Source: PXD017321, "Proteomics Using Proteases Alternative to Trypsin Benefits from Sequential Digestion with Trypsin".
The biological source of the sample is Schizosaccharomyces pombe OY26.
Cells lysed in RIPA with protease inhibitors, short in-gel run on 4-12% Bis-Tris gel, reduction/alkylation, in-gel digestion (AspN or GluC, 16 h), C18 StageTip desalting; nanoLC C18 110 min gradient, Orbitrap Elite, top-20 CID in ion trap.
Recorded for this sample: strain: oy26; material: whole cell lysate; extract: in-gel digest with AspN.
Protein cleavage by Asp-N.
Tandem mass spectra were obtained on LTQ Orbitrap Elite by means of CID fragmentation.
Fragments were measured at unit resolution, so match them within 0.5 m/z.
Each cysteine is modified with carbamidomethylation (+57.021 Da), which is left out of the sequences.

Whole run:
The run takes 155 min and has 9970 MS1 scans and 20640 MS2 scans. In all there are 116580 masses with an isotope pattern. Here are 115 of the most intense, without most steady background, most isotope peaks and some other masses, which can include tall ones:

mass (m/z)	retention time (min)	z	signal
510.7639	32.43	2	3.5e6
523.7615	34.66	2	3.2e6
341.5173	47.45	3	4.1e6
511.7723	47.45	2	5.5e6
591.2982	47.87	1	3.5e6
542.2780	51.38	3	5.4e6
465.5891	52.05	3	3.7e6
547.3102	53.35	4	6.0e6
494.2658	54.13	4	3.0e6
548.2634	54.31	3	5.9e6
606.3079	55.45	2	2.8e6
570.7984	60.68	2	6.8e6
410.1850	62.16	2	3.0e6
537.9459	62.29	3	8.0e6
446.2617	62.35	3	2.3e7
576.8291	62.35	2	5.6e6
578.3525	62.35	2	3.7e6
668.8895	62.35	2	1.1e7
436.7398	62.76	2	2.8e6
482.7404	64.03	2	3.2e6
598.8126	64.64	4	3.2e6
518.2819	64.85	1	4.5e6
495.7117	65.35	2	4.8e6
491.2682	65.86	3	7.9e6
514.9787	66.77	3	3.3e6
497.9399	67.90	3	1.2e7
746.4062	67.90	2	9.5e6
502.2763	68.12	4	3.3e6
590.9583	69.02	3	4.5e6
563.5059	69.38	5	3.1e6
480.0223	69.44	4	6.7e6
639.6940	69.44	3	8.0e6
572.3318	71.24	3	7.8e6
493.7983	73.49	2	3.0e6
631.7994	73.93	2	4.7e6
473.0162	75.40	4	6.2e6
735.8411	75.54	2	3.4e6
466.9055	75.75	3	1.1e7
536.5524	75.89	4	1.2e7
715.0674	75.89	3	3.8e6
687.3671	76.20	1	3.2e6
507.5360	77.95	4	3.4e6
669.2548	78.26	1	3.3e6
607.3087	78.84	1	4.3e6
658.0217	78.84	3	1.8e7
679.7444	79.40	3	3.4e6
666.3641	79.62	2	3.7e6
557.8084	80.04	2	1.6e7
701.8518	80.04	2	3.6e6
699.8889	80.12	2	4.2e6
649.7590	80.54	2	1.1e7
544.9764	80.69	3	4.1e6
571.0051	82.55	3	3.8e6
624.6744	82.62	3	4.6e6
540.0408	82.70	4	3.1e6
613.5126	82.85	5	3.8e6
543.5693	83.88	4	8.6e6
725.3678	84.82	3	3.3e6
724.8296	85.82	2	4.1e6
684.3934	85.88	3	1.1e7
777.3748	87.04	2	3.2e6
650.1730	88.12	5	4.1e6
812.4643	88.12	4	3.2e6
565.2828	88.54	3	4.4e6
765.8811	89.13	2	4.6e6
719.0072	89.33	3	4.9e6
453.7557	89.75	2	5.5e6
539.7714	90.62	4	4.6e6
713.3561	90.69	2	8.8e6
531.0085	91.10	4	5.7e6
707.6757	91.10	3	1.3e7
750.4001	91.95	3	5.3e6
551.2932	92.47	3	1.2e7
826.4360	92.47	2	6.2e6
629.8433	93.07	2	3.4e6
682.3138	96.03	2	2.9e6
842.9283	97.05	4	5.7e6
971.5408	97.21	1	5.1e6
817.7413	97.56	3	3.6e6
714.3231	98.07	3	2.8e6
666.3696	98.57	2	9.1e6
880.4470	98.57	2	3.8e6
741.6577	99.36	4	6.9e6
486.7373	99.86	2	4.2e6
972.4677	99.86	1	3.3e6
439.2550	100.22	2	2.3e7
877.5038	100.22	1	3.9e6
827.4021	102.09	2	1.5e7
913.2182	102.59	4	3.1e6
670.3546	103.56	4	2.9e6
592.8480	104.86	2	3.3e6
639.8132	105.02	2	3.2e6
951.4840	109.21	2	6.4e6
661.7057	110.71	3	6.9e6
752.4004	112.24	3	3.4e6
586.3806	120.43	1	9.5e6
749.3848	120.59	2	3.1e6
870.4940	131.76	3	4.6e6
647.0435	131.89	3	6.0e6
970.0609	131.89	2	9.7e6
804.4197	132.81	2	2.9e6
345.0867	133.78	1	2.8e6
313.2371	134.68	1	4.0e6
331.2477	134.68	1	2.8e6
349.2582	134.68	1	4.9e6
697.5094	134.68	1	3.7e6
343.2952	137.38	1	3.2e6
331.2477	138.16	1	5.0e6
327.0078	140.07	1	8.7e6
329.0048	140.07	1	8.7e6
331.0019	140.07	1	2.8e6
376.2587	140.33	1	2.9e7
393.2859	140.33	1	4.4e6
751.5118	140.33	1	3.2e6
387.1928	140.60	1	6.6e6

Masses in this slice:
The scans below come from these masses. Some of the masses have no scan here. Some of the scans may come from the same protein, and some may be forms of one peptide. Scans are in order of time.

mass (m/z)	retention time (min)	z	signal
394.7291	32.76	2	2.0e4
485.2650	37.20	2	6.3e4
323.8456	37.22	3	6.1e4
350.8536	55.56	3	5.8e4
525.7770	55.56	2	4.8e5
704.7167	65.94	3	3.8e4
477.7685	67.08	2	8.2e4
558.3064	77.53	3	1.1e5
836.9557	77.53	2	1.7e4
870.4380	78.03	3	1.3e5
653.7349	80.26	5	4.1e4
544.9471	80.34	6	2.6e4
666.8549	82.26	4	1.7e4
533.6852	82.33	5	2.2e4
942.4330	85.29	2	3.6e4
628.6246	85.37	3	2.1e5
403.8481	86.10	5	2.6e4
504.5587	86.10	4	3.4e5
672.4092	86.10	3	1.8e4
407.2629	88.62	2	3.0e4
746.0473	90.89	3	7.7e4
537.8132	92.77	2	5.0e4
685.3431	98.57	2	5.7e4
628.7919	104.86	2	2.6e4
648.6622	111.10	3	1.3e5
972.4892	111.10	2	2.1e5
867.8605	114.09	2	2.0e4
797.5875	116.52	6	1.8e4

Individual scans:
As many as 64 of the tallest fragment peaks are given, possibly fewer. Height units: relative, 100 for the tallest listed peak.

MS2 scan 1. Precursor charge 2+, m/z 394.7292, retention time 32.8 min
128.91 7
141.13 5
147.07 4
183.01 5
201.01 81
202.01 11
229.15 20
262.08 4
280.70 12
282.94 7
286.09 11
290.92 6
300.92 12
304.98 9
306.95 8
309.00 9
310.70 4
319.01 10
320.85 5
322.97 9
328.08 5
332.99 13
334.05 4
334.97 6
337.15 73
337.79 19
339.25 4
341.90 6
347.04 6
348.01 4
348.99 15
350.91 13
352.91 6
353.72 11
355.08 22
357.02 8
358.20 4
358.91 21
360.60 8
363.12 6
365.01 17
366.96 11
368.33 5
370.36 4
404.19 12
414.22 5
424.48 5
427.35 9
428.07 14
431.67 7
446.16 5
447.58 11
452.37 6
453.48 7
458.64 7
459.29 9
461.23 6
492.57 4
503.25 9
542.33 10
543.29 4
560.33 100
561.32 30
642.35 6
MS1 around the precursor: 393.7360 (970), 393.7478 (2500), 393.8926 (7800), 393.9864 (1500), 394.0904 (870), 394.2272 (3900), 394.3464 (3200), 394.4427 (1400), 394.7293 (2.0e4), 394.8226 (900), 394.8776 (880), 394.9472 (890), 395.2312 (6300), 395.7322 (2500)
Shortlist:
1. DLGVKEK - 99%
Peaks accounted for: 147.07 is y(1), 201.01 is a(2), 229.15 is b(2), 280.70 is y(5)^2+, 286.09 is b(3), 337.15 is y(6)^2+, 404.19 is y(3), 503.25 is y(4), 542.33 is y(5)-H2O, 560.33 is y(5), 561.32 is y(5) M+1, 642.35 is b(6)

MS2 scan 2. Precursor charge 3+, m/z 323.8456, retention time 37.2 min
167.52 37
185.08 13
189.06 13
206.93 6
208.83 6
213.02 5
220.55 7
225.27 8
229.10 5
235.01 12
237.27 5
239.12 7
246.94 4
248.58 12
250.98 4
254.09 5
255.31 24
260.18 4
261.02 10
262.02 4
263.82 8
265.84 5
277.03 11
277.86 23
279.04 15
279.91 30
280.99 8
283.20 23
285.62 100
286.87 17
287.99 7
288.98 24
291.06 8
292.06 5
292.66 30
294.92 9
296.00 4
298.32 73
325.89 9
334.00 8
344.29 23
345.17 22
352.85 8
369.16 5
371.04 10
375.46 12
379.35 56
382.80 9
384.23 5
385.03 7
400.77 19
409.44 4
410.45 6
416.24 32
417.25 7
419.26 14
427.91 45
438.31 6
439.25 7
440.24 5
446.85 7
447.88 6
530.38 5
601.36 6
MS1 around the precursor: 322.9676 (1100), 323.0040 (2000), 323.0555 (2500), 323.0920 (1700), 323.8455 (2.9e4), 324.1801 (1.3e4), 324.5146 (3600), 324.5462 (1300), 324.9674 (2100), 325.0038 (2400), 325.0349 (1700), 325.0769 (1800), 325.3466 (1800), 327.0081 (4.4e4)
Shortlist:
1. DPRANARLG - 99%
Peaks accounted for: 185.08 is a(2) or b(3)^2+, 189.06 is y(2), 213.02 is b(2), 277.86 is b(5)^2+, 285.62 is y(8)^3+, 369.16 is b(3), 379.35 is y(7)^2+, 416.24 is y(4), 417.25 is y(4) M+1, 427.91 is y(8)^2+, 530.38 is y(5), 601.36 is y(6)

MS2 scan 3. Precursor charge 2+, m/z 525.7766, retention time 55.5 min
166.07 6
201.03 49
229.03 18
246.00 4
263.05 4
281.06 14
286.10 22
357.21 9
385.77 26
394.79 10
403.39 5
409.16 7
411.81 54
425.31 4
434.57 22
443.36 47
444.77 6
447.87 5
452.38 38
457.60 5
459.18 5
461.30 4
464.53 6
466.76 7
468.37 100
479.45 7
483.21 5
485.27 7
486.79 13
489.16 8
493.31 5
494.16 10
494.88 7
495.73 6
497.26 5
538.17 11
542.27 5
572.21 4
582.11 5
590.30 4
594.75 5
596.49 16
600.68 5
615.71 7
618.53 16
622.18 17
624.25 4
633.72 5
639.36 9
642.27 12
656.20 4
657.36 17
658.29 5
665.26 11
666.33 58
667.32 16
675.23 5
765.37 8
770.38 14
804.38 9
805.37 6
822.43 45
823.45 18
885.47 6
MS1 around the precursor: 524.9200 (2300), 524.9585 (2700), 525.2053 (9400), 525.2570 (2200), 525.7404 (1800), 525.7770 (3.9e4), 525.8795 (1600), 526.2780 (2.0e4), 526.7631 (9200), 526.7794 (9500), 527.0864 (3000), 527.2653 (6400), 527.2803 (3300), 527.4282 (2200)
Compared with scan 1, this peptide measures about 262.09 Da heavier. Recurring here: that scan's b(2), b(3) and b(6). Moved by the same mass, divided by the ion's charge: that scan's y(1) to 409.16 (y(3) here), y(3) to 666.33 (y(5) here), y(4) to 765.37 (y(6) here), y(5) to 822.43 (y(7) here), y(5)^2+ to 411.81 (y(7)^2+ here).
Shortlist:
1. DLGVKEKDF - 99%
Peaks accounted for: 166.07 is y(1), 201.03 is a(2), 229.03 is b(2), 263.05 is y(2)-H2O, 281.06 is y(2), 286.10 is b(3), 357.21 is a(4), 385.77 is b(7)^2+, 409.16 is y(3), 411.81 is y(7)^2+, 443.36 is b(8)^2+, 468.37 is y(8)^2+, 485.27 is a(5), 538.17 is y(4), 624.25 is b(6)-H2O, 642.27 is b(6), 666.33 is y(5), 667.32 is y(5) M+1, 765.37 is y(6), 770.38 is b(7), 804.38 is y(7)-H2O, 822.43 is y(7), 823.45 is y(7) M+1, 885.47 is b(8)

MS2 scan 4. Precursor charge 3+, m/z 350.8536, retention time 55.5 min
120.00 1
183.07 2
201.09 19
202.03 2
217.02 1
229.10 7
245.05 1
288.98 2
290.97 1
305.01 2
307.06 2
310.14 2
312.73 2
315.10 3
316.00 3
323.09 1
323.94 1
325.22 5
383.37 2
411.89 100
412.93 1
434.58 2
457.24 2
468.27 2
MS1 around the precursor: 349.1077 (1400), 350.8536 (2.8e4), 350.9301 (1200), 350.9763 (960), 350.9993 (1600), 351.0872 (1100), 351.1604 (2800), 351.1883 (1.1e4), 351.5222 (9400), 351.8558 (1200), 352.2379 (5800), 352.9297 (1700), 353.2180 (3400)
Shortlist:
1. DLGVKEKDF - 90%
Peaks accounted for: 201.09 is a(2), 229.10 is b(2), 383.37 is y(6)^2+, 411.89 is y(7)^2+

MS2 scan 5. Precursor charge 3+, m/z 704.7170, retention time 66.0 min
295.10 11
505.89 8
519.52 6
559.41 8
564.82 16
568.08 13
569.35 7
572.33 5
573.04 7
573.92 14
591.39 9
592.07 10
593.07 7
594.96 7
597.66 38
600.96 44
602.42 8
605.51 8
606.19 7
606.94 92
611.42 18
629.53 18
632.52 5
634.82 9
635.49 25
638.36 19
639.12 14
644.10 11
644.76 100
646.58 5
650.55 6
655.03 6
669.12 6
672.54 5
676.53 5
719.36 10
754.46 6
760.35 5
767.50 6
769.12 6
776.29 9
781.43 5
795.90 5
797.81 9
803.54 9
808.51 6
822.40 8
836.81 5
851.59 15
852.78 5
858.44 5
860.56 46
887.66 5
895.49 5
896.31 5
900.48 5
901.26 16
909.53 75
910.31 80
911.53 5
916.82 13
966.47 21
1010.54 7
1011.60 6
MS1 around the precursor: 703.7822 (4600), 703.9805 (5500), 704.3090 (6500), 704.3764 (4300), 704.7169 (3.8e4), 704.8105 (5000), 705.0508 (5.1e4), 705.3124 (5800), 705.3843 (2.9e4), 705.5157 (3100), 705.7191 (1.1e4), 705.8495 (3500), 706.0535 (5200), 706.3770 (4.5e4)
Shortlist:
1. DVKATEHTQPTKTPAIVIY - 99%
Peaks accounted for: 295.10 is y(2), 505.89 is b(9)^2+, 573.92 is b(16)^3+, 606.94 is b(17)^3+ or y(11)-H2O^2+, 644.10 is b(6), 644.76 is b(18)^3+, 719.36 is b(13)^2+, 776.29 is y(7), 781.43 is b(7), 803.54 is b(15)^2+, 909.53 is b(17)^2+, 966.47 is b(18)^2+, 1010.54 is b(9)

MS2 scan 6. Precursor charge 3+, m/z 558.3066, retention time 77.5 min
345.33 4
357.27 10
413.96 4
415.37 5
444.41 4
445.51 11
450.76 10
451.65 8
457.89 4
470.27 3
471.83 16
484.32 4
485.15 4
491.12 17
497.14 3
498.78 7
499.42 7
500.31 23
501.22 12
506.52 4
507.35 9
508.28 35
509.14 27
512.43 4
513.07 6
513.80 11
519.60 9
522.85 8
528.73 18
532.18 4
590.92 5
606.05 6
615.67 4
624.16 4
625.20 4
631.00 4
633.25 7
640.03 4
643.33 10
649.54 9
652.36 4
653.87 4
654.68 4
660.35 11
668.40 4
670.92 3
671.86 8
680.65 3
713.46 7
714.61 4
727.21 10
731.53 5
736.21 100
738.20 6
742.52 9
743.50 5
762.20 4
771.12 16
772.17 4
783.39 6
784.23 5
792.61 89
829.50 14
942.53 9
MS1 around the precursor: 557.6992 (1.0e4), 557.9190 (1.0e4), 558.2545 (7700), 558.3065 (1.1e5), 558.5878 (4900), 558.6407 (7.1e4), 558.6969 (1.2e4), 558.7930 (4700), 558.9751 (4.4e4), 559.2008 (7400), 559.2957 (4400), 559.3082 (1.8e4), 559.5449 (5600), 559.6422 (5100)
Shortlist:
1. DCAKGIALLATNGGKIA - 99%
Peaks accounted for: 357.27 is y(8)-H2O^2+, 445.51 is y(5), 471.83 is b(9)^2+, 491.12 is b(15)^3+, 507.35 is b(10)^2+, 528.73 is b(16)^3+, 532.18 is b(5), 643.33 is b(13)^2+ or y(7)-NH3, 660.35 is y(7), 727.21 is b(15)-H2O^2+, 731.53 is y(8), 736.21 is b(15)^2+, 792.61 is b(16)^2+, 829.50 is b(8), 942.53 is b(9)

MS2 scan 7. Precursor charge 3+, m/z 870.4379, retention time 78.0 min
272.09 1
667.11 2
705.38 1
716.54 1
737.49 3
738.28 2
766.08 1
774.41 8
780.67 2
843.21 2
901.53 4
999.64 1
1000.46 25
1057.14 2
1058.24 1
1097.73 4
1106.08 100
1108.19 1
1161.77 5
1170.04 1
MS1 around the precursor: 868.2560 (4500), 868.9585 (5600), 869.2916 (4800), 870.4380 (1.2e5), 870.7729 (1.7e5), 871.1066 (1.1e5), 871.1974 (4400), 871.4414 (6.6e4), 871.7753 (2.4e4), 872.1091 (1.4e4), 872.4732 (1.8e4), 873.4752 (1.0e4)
Shortlist:
1. DGVQPNPTVGNVNQGLEIVKKENC - 60%
Peaks accounted for: 272.09 is b(3), 737.49 is y(20)^3+, 1000.46 is y(18)^2+

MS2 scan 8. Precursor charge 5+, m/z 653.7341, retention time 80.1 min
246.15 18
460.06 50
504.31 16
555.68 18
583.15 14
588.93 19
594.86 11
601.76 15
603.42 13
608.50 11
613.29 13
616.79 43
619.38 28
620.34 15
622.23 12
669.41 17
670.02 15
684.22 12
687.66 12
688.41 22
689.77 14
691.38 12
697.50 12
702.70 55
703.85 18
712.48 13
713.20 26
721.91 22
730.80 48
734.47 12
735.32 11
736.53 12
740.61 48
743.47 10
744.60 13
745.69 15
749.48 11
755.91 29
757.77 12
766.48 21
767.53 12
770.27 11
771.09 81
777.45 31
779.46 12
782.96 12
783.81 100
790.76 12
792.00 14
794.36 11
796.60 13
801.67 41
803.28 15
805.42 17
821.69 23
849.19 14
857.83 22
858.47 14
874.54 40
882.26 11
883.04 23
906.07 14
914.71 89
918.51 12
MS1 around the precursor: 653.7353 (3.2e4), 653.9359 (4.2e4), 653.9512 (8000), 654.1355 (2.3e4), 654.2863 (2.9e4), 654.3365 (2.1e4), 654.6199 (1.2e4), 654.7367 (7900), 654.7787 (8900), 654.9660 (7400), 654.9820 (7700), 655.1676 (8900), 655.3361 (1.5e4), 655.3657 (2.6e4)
Shortlist:
1. DACAVKCIELVNKYLKRAVDNGKDEEAR - 90%
Peaks accounted for: 246.15 is y(2), 460.06 is b(8)^2+ or y(8)^2+, 504.31 is y(4), 619.38 is y(5), 620.34 is y(5) M+1, 687.66 is b(12)^2+, 702.70 is y(18)^3+, 805.42 is b(7), 874.54 is y(22)^3+, 918.51 is y(8) or b(8)

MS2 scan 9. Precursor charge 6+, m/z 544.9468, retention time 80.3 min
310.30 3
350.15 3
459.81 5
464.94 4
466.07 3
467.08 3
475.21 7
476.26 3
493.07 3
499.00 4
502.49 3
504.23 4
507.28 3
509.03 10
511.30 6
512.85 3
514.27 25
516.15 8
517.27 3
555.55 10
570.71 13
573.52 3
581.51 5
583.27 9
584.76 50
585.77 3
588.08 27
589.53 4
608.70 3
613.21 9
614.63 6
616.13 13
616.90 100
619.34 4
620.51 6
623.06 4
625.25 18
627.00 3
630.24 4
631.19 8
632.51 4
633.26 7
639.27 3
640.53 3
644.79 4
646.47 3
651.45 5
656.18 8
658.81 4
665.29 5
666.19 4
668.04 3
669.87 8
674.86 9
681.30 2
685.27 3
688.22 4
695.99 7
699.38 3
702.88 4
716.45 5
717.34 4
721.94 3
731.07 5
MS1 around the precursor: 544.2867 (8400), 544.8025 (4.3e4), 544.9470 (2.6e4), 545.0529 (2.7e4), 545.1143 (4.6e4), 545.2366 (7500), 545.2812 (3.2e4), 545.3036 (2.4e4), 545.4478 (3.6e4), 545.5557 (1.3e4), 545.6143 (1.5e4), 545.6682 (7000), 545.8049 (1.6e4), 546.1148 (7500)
Shortlist:
1. DACAVKCIELVNKYLKRAVDNGKDEEAR - 90%
Peaks accounted for: 504.23 is y(4), 619.34 is y(5)

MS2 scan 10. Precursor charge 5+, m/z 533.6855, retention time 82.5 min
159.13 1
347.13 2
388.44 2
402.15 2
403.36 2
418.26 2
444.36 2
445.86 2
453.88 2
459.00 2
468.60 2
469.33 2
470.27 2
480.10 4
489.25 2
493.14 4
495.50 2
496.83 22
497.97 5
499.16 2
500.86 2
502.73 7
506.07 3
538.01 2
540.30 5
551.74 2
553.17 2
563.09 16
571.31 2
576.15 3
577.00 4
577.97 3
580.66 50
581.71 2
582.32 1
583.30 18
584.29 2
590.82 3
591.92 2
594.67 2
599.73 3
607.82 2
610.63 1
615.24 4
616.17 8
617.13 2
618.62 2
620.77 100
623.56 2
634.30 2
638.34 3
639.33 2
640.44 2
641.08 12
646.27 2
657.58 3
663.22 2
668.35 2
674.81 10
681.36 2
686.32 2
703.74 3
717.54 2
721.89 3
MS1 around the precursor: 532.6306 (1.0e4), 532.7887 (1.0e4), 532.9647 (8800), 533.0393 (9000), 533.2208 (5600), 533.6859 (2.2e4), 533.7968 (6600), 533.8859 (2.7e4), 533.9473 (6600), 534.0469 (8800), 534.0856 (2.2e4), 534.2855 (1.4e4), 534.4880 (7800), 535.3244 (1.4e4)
Shortlist:
1. DACAVKCIELVNKYLKRAVDNGK - 95%
Peaks accounted for: 347.13 is b(3), 418.26 is b(4), 580.66 is b(10)^2+, 583.30 is y(15)^3+, 620.77 is y(16)^3+

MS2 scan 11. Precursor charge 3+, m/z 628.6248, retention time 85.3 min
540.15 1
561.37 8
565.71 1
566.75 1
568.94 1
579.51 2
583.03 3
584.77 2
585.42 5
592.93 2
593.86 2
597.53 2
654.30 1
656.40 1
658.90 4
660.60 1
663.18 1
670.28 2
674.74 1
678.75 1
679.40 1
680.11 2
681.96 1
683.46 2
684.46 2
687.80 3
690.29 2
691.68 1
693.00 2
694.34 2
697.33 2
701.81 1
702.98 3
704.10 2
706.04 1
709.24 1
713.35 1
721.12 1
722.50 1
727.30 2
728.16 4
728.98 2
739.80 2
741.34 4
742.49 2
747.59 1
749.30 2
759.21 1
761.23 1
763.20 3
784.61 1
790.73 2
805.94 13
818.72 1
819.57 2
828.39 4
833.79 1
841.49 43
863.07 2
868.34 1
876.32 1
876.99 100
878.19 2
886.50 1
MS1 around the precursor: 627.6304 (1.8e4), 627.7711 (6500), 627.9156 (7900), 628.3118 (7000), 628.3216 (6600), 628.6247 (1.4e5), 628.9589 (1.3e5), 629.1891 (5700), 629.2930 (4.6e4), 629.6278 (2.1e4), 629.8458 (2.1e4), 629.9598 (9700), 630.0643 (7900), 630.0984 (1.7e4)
Shortlist:
1. DIAFHLGCEEHTAEAAL - 99%
Peaks accounted for: 805.94 is b(14)^2+, 828.39 is y(15)^2+, 841.49 is y(8) or b(15)^2+, 876.99 is b(16)^2+

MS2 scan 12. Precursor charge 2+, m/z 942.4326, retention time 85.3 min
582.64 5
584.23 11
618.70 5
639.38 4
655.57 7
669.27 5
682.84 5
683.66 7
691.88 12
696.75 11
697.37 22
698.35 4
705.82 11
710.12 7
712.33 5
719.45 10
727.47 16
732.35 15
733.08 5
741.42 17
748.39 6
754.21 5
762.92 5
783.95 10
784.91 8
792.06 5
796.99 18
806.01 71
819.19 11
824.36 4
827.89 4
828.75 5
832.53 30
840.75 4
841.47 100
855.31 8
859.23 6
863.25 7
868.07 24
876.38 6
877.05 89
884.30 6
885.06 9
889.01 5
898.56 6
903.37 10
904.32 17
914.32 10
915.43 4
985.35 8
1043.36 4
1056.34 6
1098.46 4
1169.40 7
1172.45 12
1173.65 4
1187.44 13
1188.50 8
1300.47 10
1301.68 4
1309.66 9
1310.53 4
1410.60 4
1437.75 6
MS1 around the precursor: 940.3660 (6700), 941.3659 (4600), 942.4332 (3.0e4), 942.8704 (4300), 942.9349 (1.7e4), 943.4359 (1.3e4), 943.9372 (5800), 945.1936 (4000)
Shortlist:
1. DIAFHLGCEEHTAEAAL - 99%
Peaks accounted for: 584.23 is b(5), 669.27 is a(6), 697.37 is b(6), 698.35 is b(6) M+1, 705.82 is b(12)^2+, 712.33 is y(7), 719.45 is y(13)^2+, 741.42 is b(13)^2+, 754.21 is b(7), 783.95 is y(14)-H2O^2+, 806.01 is b(14)^2+, 832.53 is b(15)-H2O^2+, 841.47 is y(8), 877.05 is b(16)^2+, 885.06 is y(16)^2+, 914.32 is b(8), 915.43 is b(8) M+1, 1043.36 is b(9), 1169.40 is y(11)-H2O, 1172.45 is b(10), 1173.65 is b(10) M+1, 1187.44 is y(11), 1188.50 is y(11) M+1, 1300.47 is y(12), 1309.66 is b(11), 1310.53 is b(11) M+1, 1410.60 is b(12)

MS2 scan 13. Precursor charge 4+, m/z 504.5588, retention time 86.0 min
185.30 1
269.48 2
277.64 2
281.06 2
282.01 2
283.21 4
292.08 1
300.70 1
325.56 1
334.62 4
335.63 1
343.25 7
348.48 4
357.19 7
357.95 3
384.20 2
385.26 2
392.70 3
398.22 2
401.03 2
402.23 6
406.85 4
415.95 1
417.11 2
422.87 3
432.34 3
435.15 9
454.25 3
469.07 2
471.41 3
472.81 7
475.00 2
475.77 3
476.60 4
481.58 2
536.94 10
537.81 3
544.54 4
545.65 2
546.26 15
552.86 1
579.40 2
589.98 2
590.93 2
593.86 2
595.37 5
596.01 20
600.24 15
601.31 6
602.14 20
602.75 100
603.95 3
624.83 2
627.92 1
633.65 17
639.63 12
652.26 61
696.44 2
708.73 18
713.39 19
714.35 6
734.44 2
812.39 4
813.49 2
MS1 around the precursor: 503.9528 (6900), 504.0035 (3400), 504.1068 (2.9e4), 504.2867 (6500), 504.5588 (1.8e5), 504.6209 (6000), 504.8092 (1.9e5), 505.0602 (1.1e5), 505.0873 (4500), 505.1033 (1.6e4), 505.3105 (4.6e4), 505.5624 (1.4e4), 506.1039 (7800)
Shortlist:
1. DRISQLVLEVKIRPHLV - 99%
Peaks accounted for: 435.15 is y(11)^3+, 481.58 is y(8)^2+, 536.94 is y(9)-H2O^2+, 546.26 is y(9)^2+, 596.01 is b(15)^3+, 600.24 is b(5), 601.31 is b(5) M+1, 602.75 is y(10)^2+, 633.65 is b(16)^3+, 652.26 is y(11)^2+, 708.73 is y(12)^2+, 713.39 is b(6), 714.35 is b(6) M+1, 812.39 is b(7), 813.49 is b(7) M+1

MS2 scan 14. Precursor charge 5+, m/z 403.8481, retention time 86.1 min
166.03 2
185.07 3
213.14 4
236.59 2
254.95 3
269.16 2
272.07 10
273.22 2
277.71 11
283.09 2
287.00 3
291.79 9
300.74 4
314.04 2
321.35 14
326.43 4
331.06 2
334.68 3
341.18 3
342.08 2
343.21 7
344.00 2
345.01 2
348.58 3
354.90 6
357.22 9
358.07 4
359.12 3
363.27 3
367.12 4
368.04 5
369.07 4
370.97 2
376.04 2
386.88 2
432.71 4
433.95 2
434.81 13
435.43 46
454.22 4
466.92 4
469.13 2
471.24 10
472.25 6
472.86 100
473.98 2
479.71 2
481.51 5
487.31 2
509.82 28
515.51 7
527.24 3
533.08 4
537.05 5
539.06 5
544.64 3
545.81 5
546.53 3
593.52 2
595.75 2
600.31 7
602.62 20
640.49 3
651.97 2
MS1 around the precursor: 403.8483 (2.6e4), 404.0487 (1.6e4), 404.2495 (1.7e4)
Same neutral mass as scan 13, in a different charge state and at about the same time. Shared peaks include that scan's b(5), y(10)^2+ and y(11)^3+.
Shortlist:
1. DRISQLVLEVKIRPHLV - 99%
Peaks accounted for: 272.07 is b(2), 291.79 is b(5)-H2O^2+, 321.35 is y(8)^3+, 357.22 is a(3) or b(6)^2+, 435.43 is y(11)^3+, 472.86 is y(12)^3+, 600.31 is b(5), 602.62 is y(10)^2+

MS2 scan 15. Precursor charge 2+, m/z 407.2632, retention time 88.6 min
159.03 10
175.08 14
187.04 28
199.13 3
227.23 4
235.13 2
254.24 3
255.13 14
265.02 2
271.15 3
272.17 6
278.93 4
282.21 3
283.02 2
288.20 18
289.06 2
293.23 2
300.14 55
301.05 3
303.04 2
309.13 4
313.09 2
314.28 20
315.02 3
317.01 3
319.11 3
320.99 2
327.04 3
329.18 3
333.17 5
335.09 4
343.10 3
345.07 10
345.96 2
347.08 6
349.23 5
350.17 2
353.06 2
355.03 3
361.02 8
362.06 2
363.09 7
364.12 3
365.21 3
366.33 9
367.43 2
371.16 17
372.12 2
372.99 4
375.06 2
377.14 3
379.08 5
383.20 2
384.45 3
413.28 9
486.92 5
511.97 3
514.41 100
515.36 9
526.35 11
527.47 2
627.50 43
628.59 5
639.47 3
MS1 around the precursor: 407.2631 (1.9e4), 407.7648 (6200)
Shortlist:
1. DALLLIR - 85%
2. DALLLLR - 15%
Leucine and isoleucine cannot be told apart here.
Peaks accounted for under the best match: 159.03 is a(2), 175.08 is y(1), 187.04 is b(2), 271.15 is y(2)-NH3, 272.17 is a(3), 282.21 is b(3)-H2O, 288.20 is y(2), 300.14 is b(3), 314.28 is y(5)^2+, 413.28 is b(4), 514.41 is y(4), 515.36 is y(4) M+1, 526.35 is b(5), 527.47 is b(5) M+1, 627.50 is y(5), 628.59 is y(5) M+1, 639.47 is b(6)

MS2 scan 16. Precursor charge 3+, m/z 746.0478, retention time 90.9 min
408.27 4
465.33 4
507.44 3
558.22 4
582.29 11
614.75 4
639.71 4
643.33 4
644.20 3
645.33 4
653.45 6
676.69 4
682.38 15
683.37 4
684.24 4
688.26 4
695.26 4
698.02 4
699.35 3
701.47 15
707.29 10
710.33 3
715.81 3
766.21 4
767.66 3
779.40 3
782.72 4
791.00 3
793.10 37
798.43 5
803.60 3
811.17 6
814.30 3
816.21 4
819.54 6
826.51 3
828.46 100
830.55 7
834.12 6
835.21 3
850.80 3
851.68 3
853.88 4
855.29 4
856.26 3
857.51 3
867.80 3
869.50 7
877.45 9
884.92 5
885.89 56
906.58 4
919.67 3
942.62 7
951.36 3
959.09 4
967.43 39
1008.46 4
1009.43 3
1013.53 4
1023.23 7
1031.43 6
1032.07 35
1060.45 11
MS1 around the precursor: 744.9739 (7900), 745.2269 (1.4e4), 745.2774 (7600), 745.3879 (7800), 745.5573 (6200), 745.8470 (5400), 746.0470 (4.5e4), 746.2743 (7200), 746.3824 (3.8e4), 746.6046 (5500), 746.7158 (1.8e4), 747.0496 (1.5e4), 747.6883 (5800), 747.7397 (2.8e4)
Shortlist:
1. DCAKGIALLATNGGKIADYEGV - 99%
Peaks accounted for: 582.29 is y(5), 653.45 is y(6), 701.47 is b(21)-H2O^3+ or b(21)-NH3^3+, 707.29 is b(21)^3+, 877.45 is y(8)-NH3, 885.89 is b(18)^2+, 942.62 is b(9), 967.43 is b(19)^2+, 1060.45 is b(21)^2+

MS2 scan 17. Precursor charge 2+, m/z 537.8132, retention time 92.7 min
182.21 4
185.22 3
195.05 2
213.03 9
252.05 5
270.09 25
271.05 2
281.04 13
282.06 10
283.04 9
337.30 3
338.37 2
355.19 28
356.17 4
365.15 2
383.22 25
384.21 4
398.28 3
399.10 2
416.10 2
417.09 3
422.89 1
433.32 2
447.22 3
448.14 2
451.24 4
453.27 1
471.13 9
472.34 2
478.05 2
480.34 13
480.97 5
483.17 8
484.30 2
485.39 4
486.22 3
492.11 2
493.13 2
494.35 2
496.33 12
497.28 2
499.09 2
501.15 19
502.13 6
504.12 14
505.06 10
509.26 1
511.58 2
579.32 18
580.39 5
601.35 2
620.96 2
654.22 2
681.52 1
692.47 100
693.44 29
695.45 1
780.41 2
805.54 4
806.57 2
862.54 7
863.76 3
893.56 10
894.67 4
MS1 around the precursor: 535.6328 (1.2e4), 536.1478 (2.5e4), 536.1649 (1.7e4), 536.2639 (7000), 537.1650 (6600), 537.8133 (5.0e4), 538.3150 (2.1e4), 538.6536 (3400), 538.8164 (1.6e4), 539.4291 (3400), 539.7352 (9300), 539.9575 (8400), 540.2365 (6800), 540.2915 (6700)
Shortlist:
1. DPGIIKVGLY - 99%
Peaks accounted for: 182.21 is y(1), 185.22 is a(2), 213.03 is b(2), 252.05 is b(3)-H2O, 270.09 is b(3), 355.19 is a(4), 365.15 is b(4)-H2O, 383.22 is b(4), 384.21 is b(4) M+1, 451.24 is y(4), 480.34 is y(9)^2+, 496.33 is b(5), 497.28 is b(5) M+1, 579.32 is y(5), 580.39 is y(5) M+1, 692.47 is y(6), 693.44 is y(6) M+1, 780.41 is b(8), 805.54 is y(7), 806.57 is y(7) M+1, 862.54 is y(8), 893.56 is b(9), 894.67 is b(9) M+1

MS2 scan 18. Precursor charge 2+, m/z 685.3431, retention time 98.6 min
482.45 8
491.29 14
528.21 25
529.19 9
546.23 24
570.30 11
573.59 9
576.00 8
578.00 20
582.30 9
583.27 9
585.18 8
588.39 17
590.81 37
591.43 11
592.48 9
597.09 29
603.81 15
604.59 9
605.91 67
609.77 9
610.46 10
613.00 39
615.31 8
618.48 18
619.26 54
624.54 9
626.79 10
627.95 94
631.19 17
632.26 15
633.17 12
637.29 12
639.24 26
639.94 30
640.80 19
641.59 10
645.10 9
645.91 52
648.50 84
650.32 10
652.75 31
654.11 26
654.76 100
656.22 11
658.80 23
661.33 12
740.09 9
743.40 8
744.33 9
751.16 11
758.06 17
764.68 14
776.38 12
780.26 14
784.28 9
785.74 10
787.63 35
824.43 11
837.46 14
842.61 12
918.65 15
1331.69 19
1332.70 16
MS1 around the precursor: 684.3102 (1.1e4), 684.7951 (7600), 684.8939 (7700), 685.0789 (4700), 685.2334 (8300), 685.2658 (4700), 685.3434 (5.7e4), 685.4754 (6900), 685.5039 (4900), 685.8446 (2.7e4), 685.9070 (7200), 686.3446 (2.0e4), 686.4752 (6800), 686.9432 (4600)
Shortlist: unknown

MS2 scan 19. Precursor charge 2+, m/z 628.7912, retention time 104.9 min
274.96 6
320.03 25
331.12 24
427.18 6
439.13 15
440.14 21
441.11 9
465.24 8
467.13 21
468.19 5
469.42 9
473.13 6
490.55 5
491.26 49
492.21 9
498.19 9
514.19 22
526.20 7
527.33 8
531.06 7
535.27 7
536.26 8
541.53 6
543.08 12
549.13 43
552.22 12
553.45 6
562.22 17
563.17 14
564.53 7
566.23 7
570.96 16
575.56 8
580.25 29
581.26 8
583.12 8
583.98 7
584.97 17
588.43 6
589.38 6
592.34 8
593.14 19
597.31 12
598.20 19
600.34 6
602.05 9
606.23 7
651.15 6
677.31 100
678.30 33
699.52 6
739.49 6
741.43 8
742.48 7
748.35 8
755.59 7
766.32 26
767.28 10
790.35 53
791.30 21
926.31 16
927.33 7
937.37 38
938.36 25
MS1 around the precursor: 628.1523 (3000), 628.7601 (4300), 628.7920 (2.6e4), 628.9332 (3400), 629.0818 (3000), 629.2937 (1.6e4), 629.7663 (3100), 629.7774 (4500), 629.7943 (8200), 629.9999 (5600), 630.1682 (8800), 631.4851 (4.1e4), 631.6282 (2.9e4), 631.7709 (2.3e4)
Shortlist:
1. DGFFLWCPSK - 99%
Peaks accounted for: 320.03 is b(3), 331.12 is y(3), 439.13 is a(4), 467.13 is b(4), 468.19 is b(4) M+1, 469.42 is y(7)^2+, 473.13 is y(4)-H2O, 491.26 is y(4), 492.21 is y(4) M+1, 552.22 is a(5), 562.22 is b(5)-H2O, 580.25 is b(5), 581.26 is b(5) M+1, 677.31 is y(5), 678.30 is y(5) M+1, 748.35 is b(6)-H2O, 766.32 is b(6), 767.28 is b(6) M+1, 790.35 is y(6), 791.30 is y(6) M+1, 926.31 is b(7), 927.33 is b(7) M+1, 937.37 is y(7), 938.36 is y(7) M+1

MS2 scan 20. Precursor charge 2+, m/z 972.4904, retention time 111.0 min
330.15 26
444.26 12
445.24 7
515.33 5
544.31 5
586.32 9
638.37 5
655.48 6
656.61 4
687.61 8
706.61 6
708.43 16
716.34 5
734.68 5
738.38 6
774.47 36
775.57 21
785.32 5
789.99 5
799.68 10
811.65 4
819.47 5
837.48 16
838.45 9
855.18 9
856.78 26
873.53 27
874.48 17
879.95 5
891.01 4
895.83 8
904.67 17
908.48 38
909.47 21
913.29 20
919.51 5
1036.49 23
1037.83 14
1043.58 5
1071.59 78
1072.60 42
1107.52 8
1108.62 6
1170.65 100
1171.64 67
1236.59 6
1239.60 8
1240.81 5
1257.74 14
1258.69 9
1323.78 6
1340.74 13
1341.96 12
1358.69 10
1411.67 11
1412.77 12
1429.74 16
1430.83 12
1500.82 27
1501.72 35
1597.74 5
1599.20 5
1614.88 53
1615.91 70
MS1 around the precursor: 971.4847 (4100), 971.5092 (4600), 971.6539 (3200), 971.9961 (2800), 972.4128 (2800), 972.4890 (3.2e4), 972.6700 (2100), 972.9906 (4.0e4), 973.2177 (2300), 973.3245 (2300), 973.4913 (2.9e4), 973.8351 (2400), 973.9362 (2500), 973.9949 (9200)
Shortlist:
1. DALTHAVEAYVSTAANPIT - 99%
Peaks accounted for: 330.15 is y(3), 444.26 is y(4), 515.33 is y(5), 586.32 is y(6), 687.61 is y(7), 708.43 is b(7), 774.47 is y(8), 775.57 is y(8) M+1, 819.47 is b(8)-H2O, 837.48 is b(8), 838.45 is b(8) M+1, 856.78 is b(17)^2+, 873.53 is y(9), 874.48 is y(9) M+1, 908.48 is b(9), 909.47 is b(9) M+1, 913.29 is b(18)^2+, 1036.49 is y(10), 1043.58 is a(10), 1071.59 is b(10), 1072.60 is b(10) M+1, 1107.52 is y(11), 1108.62 is y(11) M+1, 1170.65 is b(11), 1171.64 is b(11) M+1, 1236.59 is y(12), 1239.60 is b(12)-H2O, 1257.74 is b(12), 1258.69 is b(12) M+1, 1340.74 is b(13)-H2O, 1358.69 is b(13), 1411.67 is b(14)-H2O, 1429.74 is b(14), 1430.83 is b(14) M+1, 1500.82 is b(15), 1597.74 is b(16)-NH3, 1614.88 is b(16)

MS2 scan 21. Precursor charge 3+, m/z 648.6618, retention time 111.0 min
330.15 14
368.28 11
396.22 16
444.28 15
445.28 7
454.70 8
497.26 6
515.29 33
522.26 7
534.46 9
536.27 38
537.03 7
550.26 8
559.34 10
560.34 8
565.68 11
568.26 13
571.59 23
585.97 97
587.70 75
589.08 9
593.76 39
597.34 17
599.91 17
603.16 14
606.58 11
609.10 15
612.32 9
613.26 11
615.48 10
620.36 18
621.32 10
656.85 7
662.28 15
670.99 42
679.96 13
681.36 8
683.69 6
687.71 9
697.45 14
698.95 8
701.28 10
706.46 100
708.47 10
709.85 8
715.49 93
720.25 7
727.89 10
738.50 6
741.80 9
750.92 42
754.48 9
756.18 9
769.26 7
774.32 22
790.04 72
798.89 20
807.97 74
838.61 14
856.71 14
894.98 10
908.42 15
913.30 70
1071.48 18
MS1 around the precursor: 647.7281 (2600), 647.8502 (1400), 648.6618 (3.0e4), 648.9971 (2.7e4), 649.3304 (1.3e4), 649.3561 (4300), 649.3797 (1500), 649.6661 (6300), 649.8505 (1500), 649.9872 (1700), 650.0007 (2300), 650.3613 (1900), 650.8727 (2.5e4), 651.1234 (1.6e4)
The same neutral mass as scan 20, at another charge and at about the same time. Shared peaks include scan 20's b(9), b(10), b(17)^2+, b(18)^2+, y(3), y(4), y(5) and y(8).
Shortlist:
1. DALTHAVEAYVSTAANPIT - 99%
Peaks accounted for: 330.15 is y(3), 444.28 is y(4), 454.70 is b(9)^2+, 497.26 is y(5)-H2O, 515.29 is y(5), 536.27 is b(10)^2+, 568.26 is y(6)-H2O, 585.97 is b(11)^2+, 620.36 is b(12)-H2O^2+, 670.99 is b(13)-H2O^2+, 679.96 is b(13)^2+, 706.46 is b(14)-H2O^2+, 708.47 is b(7), 715.49 is b(14)^2+, 750.92 is b(15)^2+, 774.32 is y(8), 807.97 is b(16)^2+, 856.71 is b(17)^2+, 908.42 is b(9), 913.30 is b(18)^2+, 1071.48 is b(10)

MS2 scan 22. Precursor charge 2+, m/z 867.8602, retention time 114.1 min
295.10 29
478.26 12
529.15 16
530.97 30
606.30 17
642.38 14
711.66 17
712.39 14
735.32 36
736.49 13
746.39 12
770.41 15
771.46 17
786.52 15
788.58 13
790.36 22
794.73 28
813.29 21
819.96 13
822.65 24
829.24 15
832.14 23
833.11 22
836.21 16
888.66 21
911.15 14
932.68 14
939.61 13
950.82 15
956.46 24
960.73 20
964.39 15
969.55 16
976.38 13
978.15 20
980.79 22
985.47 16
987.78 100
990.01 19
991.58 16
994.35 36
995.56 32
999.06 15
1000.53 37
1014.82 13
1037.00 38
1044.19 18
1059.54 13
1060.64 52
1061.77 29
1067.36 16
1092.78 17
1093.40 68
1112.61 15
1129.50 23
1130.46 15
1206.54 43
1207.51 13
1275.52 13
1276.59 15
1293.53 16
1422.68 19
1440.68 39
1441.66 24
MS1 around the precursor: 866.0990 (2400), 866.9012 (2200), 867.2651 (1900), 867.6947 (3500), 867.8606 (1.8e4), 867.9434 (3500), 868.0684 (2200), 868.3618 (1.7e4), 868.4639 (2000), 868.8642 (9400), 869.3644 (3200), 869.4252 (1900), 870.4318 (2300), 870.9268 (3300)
Shortlist:
1. DYQAQEDNELSFFE - 99%
Peaks accounted for: 295.10 is y(2), 478.26 is b(4), 529.15 is y(4), 606.30 is b(5), 642.38 is y(5), 735.32 is b(6), 736.49 is b(6) M+1, 771.46 is y(6), 964.39 is b(8), 1000.53 is y(8), 1093.40 is b(9), 1129.50 is y(9), 1130.46 is y(9) M+1, 1206.54 is b(10), 1207.51 is b(10) M+1, 1275.52 is b(11)-H2O, 1276.59 is b(11)-NH3, 1293.53 is b(11), 1422.68 is b(12)-H2O, 1440.68 is b(12), 1441.66 is b(12) M+1

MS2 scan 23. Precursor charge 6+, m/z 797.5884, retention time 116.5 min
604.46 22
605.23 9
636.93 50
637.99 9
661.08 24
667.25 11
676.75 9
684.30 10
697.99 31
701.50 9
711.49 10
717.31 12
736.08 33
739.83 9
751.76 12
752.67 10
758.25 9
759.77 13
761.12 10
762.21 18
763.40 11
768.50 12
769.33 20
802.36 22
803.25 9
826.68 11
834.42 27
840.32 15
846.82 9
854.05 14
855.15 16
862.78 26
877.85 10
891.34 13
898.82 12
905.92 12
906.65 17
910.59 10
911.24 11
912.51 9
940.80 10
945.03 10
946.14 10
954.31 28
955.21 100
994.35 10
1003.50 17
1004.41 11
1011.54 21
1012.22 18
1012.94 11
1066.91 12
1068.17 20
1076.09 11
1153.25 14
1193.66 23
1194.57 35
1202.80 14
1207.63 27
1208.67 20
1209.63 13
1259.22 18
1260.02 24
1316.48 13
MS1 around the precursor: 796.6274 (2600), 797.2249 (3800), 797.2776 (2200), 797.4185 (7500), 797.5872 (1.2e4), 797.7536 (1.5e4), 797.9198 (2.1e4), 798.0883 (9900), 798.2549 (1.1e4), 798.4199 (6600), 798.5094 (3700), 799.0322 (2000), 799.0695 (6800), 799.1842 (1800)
Shortlist: unassigned

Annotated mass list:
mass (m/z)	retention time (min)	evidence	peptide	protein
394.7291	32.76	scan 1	DLGVKEK	adh4
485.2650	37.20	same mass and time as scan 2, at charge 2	DPRANARLG	adh4
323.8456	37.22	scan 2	DPRANARLG	adh4
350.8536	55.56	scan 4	DLGVKEKDF	adh4
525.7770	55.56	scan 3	DLGVKEKDF	adh4
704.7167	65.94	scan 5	DVKATEHTQPTKTPAIVIY	app1
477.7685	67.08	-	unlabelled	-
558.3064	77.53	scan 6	DCAKGIALLATNGGKIA	adh4
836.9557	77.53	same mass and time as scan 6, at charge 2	DCAKGIALLATNGGKIA	adh4
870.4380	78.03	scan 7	DGVQPNPTVGNVNQGLEIVKKENC (uncertain)	adh4, if the peptide is right
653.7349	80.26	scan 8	DACAVKCIELVNKYLKRAVDNGKDEEAR	adh4
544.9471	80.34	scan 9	DACAVKCIELVNKYLKRAVDNGKDEEAR	adh4
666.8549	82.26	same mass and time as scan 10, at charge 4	DACAVKCIELVNKYLKRAVDNGK	adh4
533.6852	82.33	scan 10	DACAVKCIELVNKYLKRAVDNGK	adh4
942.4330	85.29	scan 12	DIAFHLGCEEHTAEAAL	adh4
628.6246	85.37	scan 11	DIAFHLGCEEHTAEAAL	adh4
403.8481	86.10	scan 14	DRISQLVLEVKIRPHLV	adh4
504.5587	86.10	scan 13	DRISQLVLEVKIRPHLV	adh4
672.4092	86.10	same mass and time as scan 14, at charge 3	DRISQLVLEVKIRPHLV	adh4
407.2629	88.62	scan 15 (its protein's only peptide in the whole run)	DALLLIR	sec8 (or a close relative) (rests on one peptide)
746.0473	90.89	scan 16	DCAKGIALLATNGGKIADYEGV	adh4
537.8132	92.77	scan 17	DPGIIKVGLY	adh4
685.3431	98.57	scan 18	unlabelled	-
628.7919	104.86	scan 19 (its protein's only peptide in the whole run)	DGFFLWCPSK	doa10 (rests on one peptide)
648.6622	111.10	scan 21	DALTHAVEAYVSTAANPIT	adh4
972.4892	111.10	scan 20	DALTHAVEAYVSTAANPIT	adh4
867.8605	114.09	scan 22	DYQAQEDNELSFFE	app1
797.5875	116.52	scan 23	unlabelled	-

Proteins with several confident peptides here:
- Scans 1, 2, 3, 4, 6, 8, 9, 10, 11, 12, 13, 14, 16, 17, 20 and 21: 11 peptides of Alcohol dehydrogenase 4 (adh4, Q09669). These scans cover residues 82-91, 145-166, 237-283 and 338-389 of its 422 residues. Scan 7 may belong here too.
- Scans 5 and 22: 2 peptides of Protein app1 (app1, Q9P7E8). These scans cover residues 716-734 and 810-823 of its 857 residues.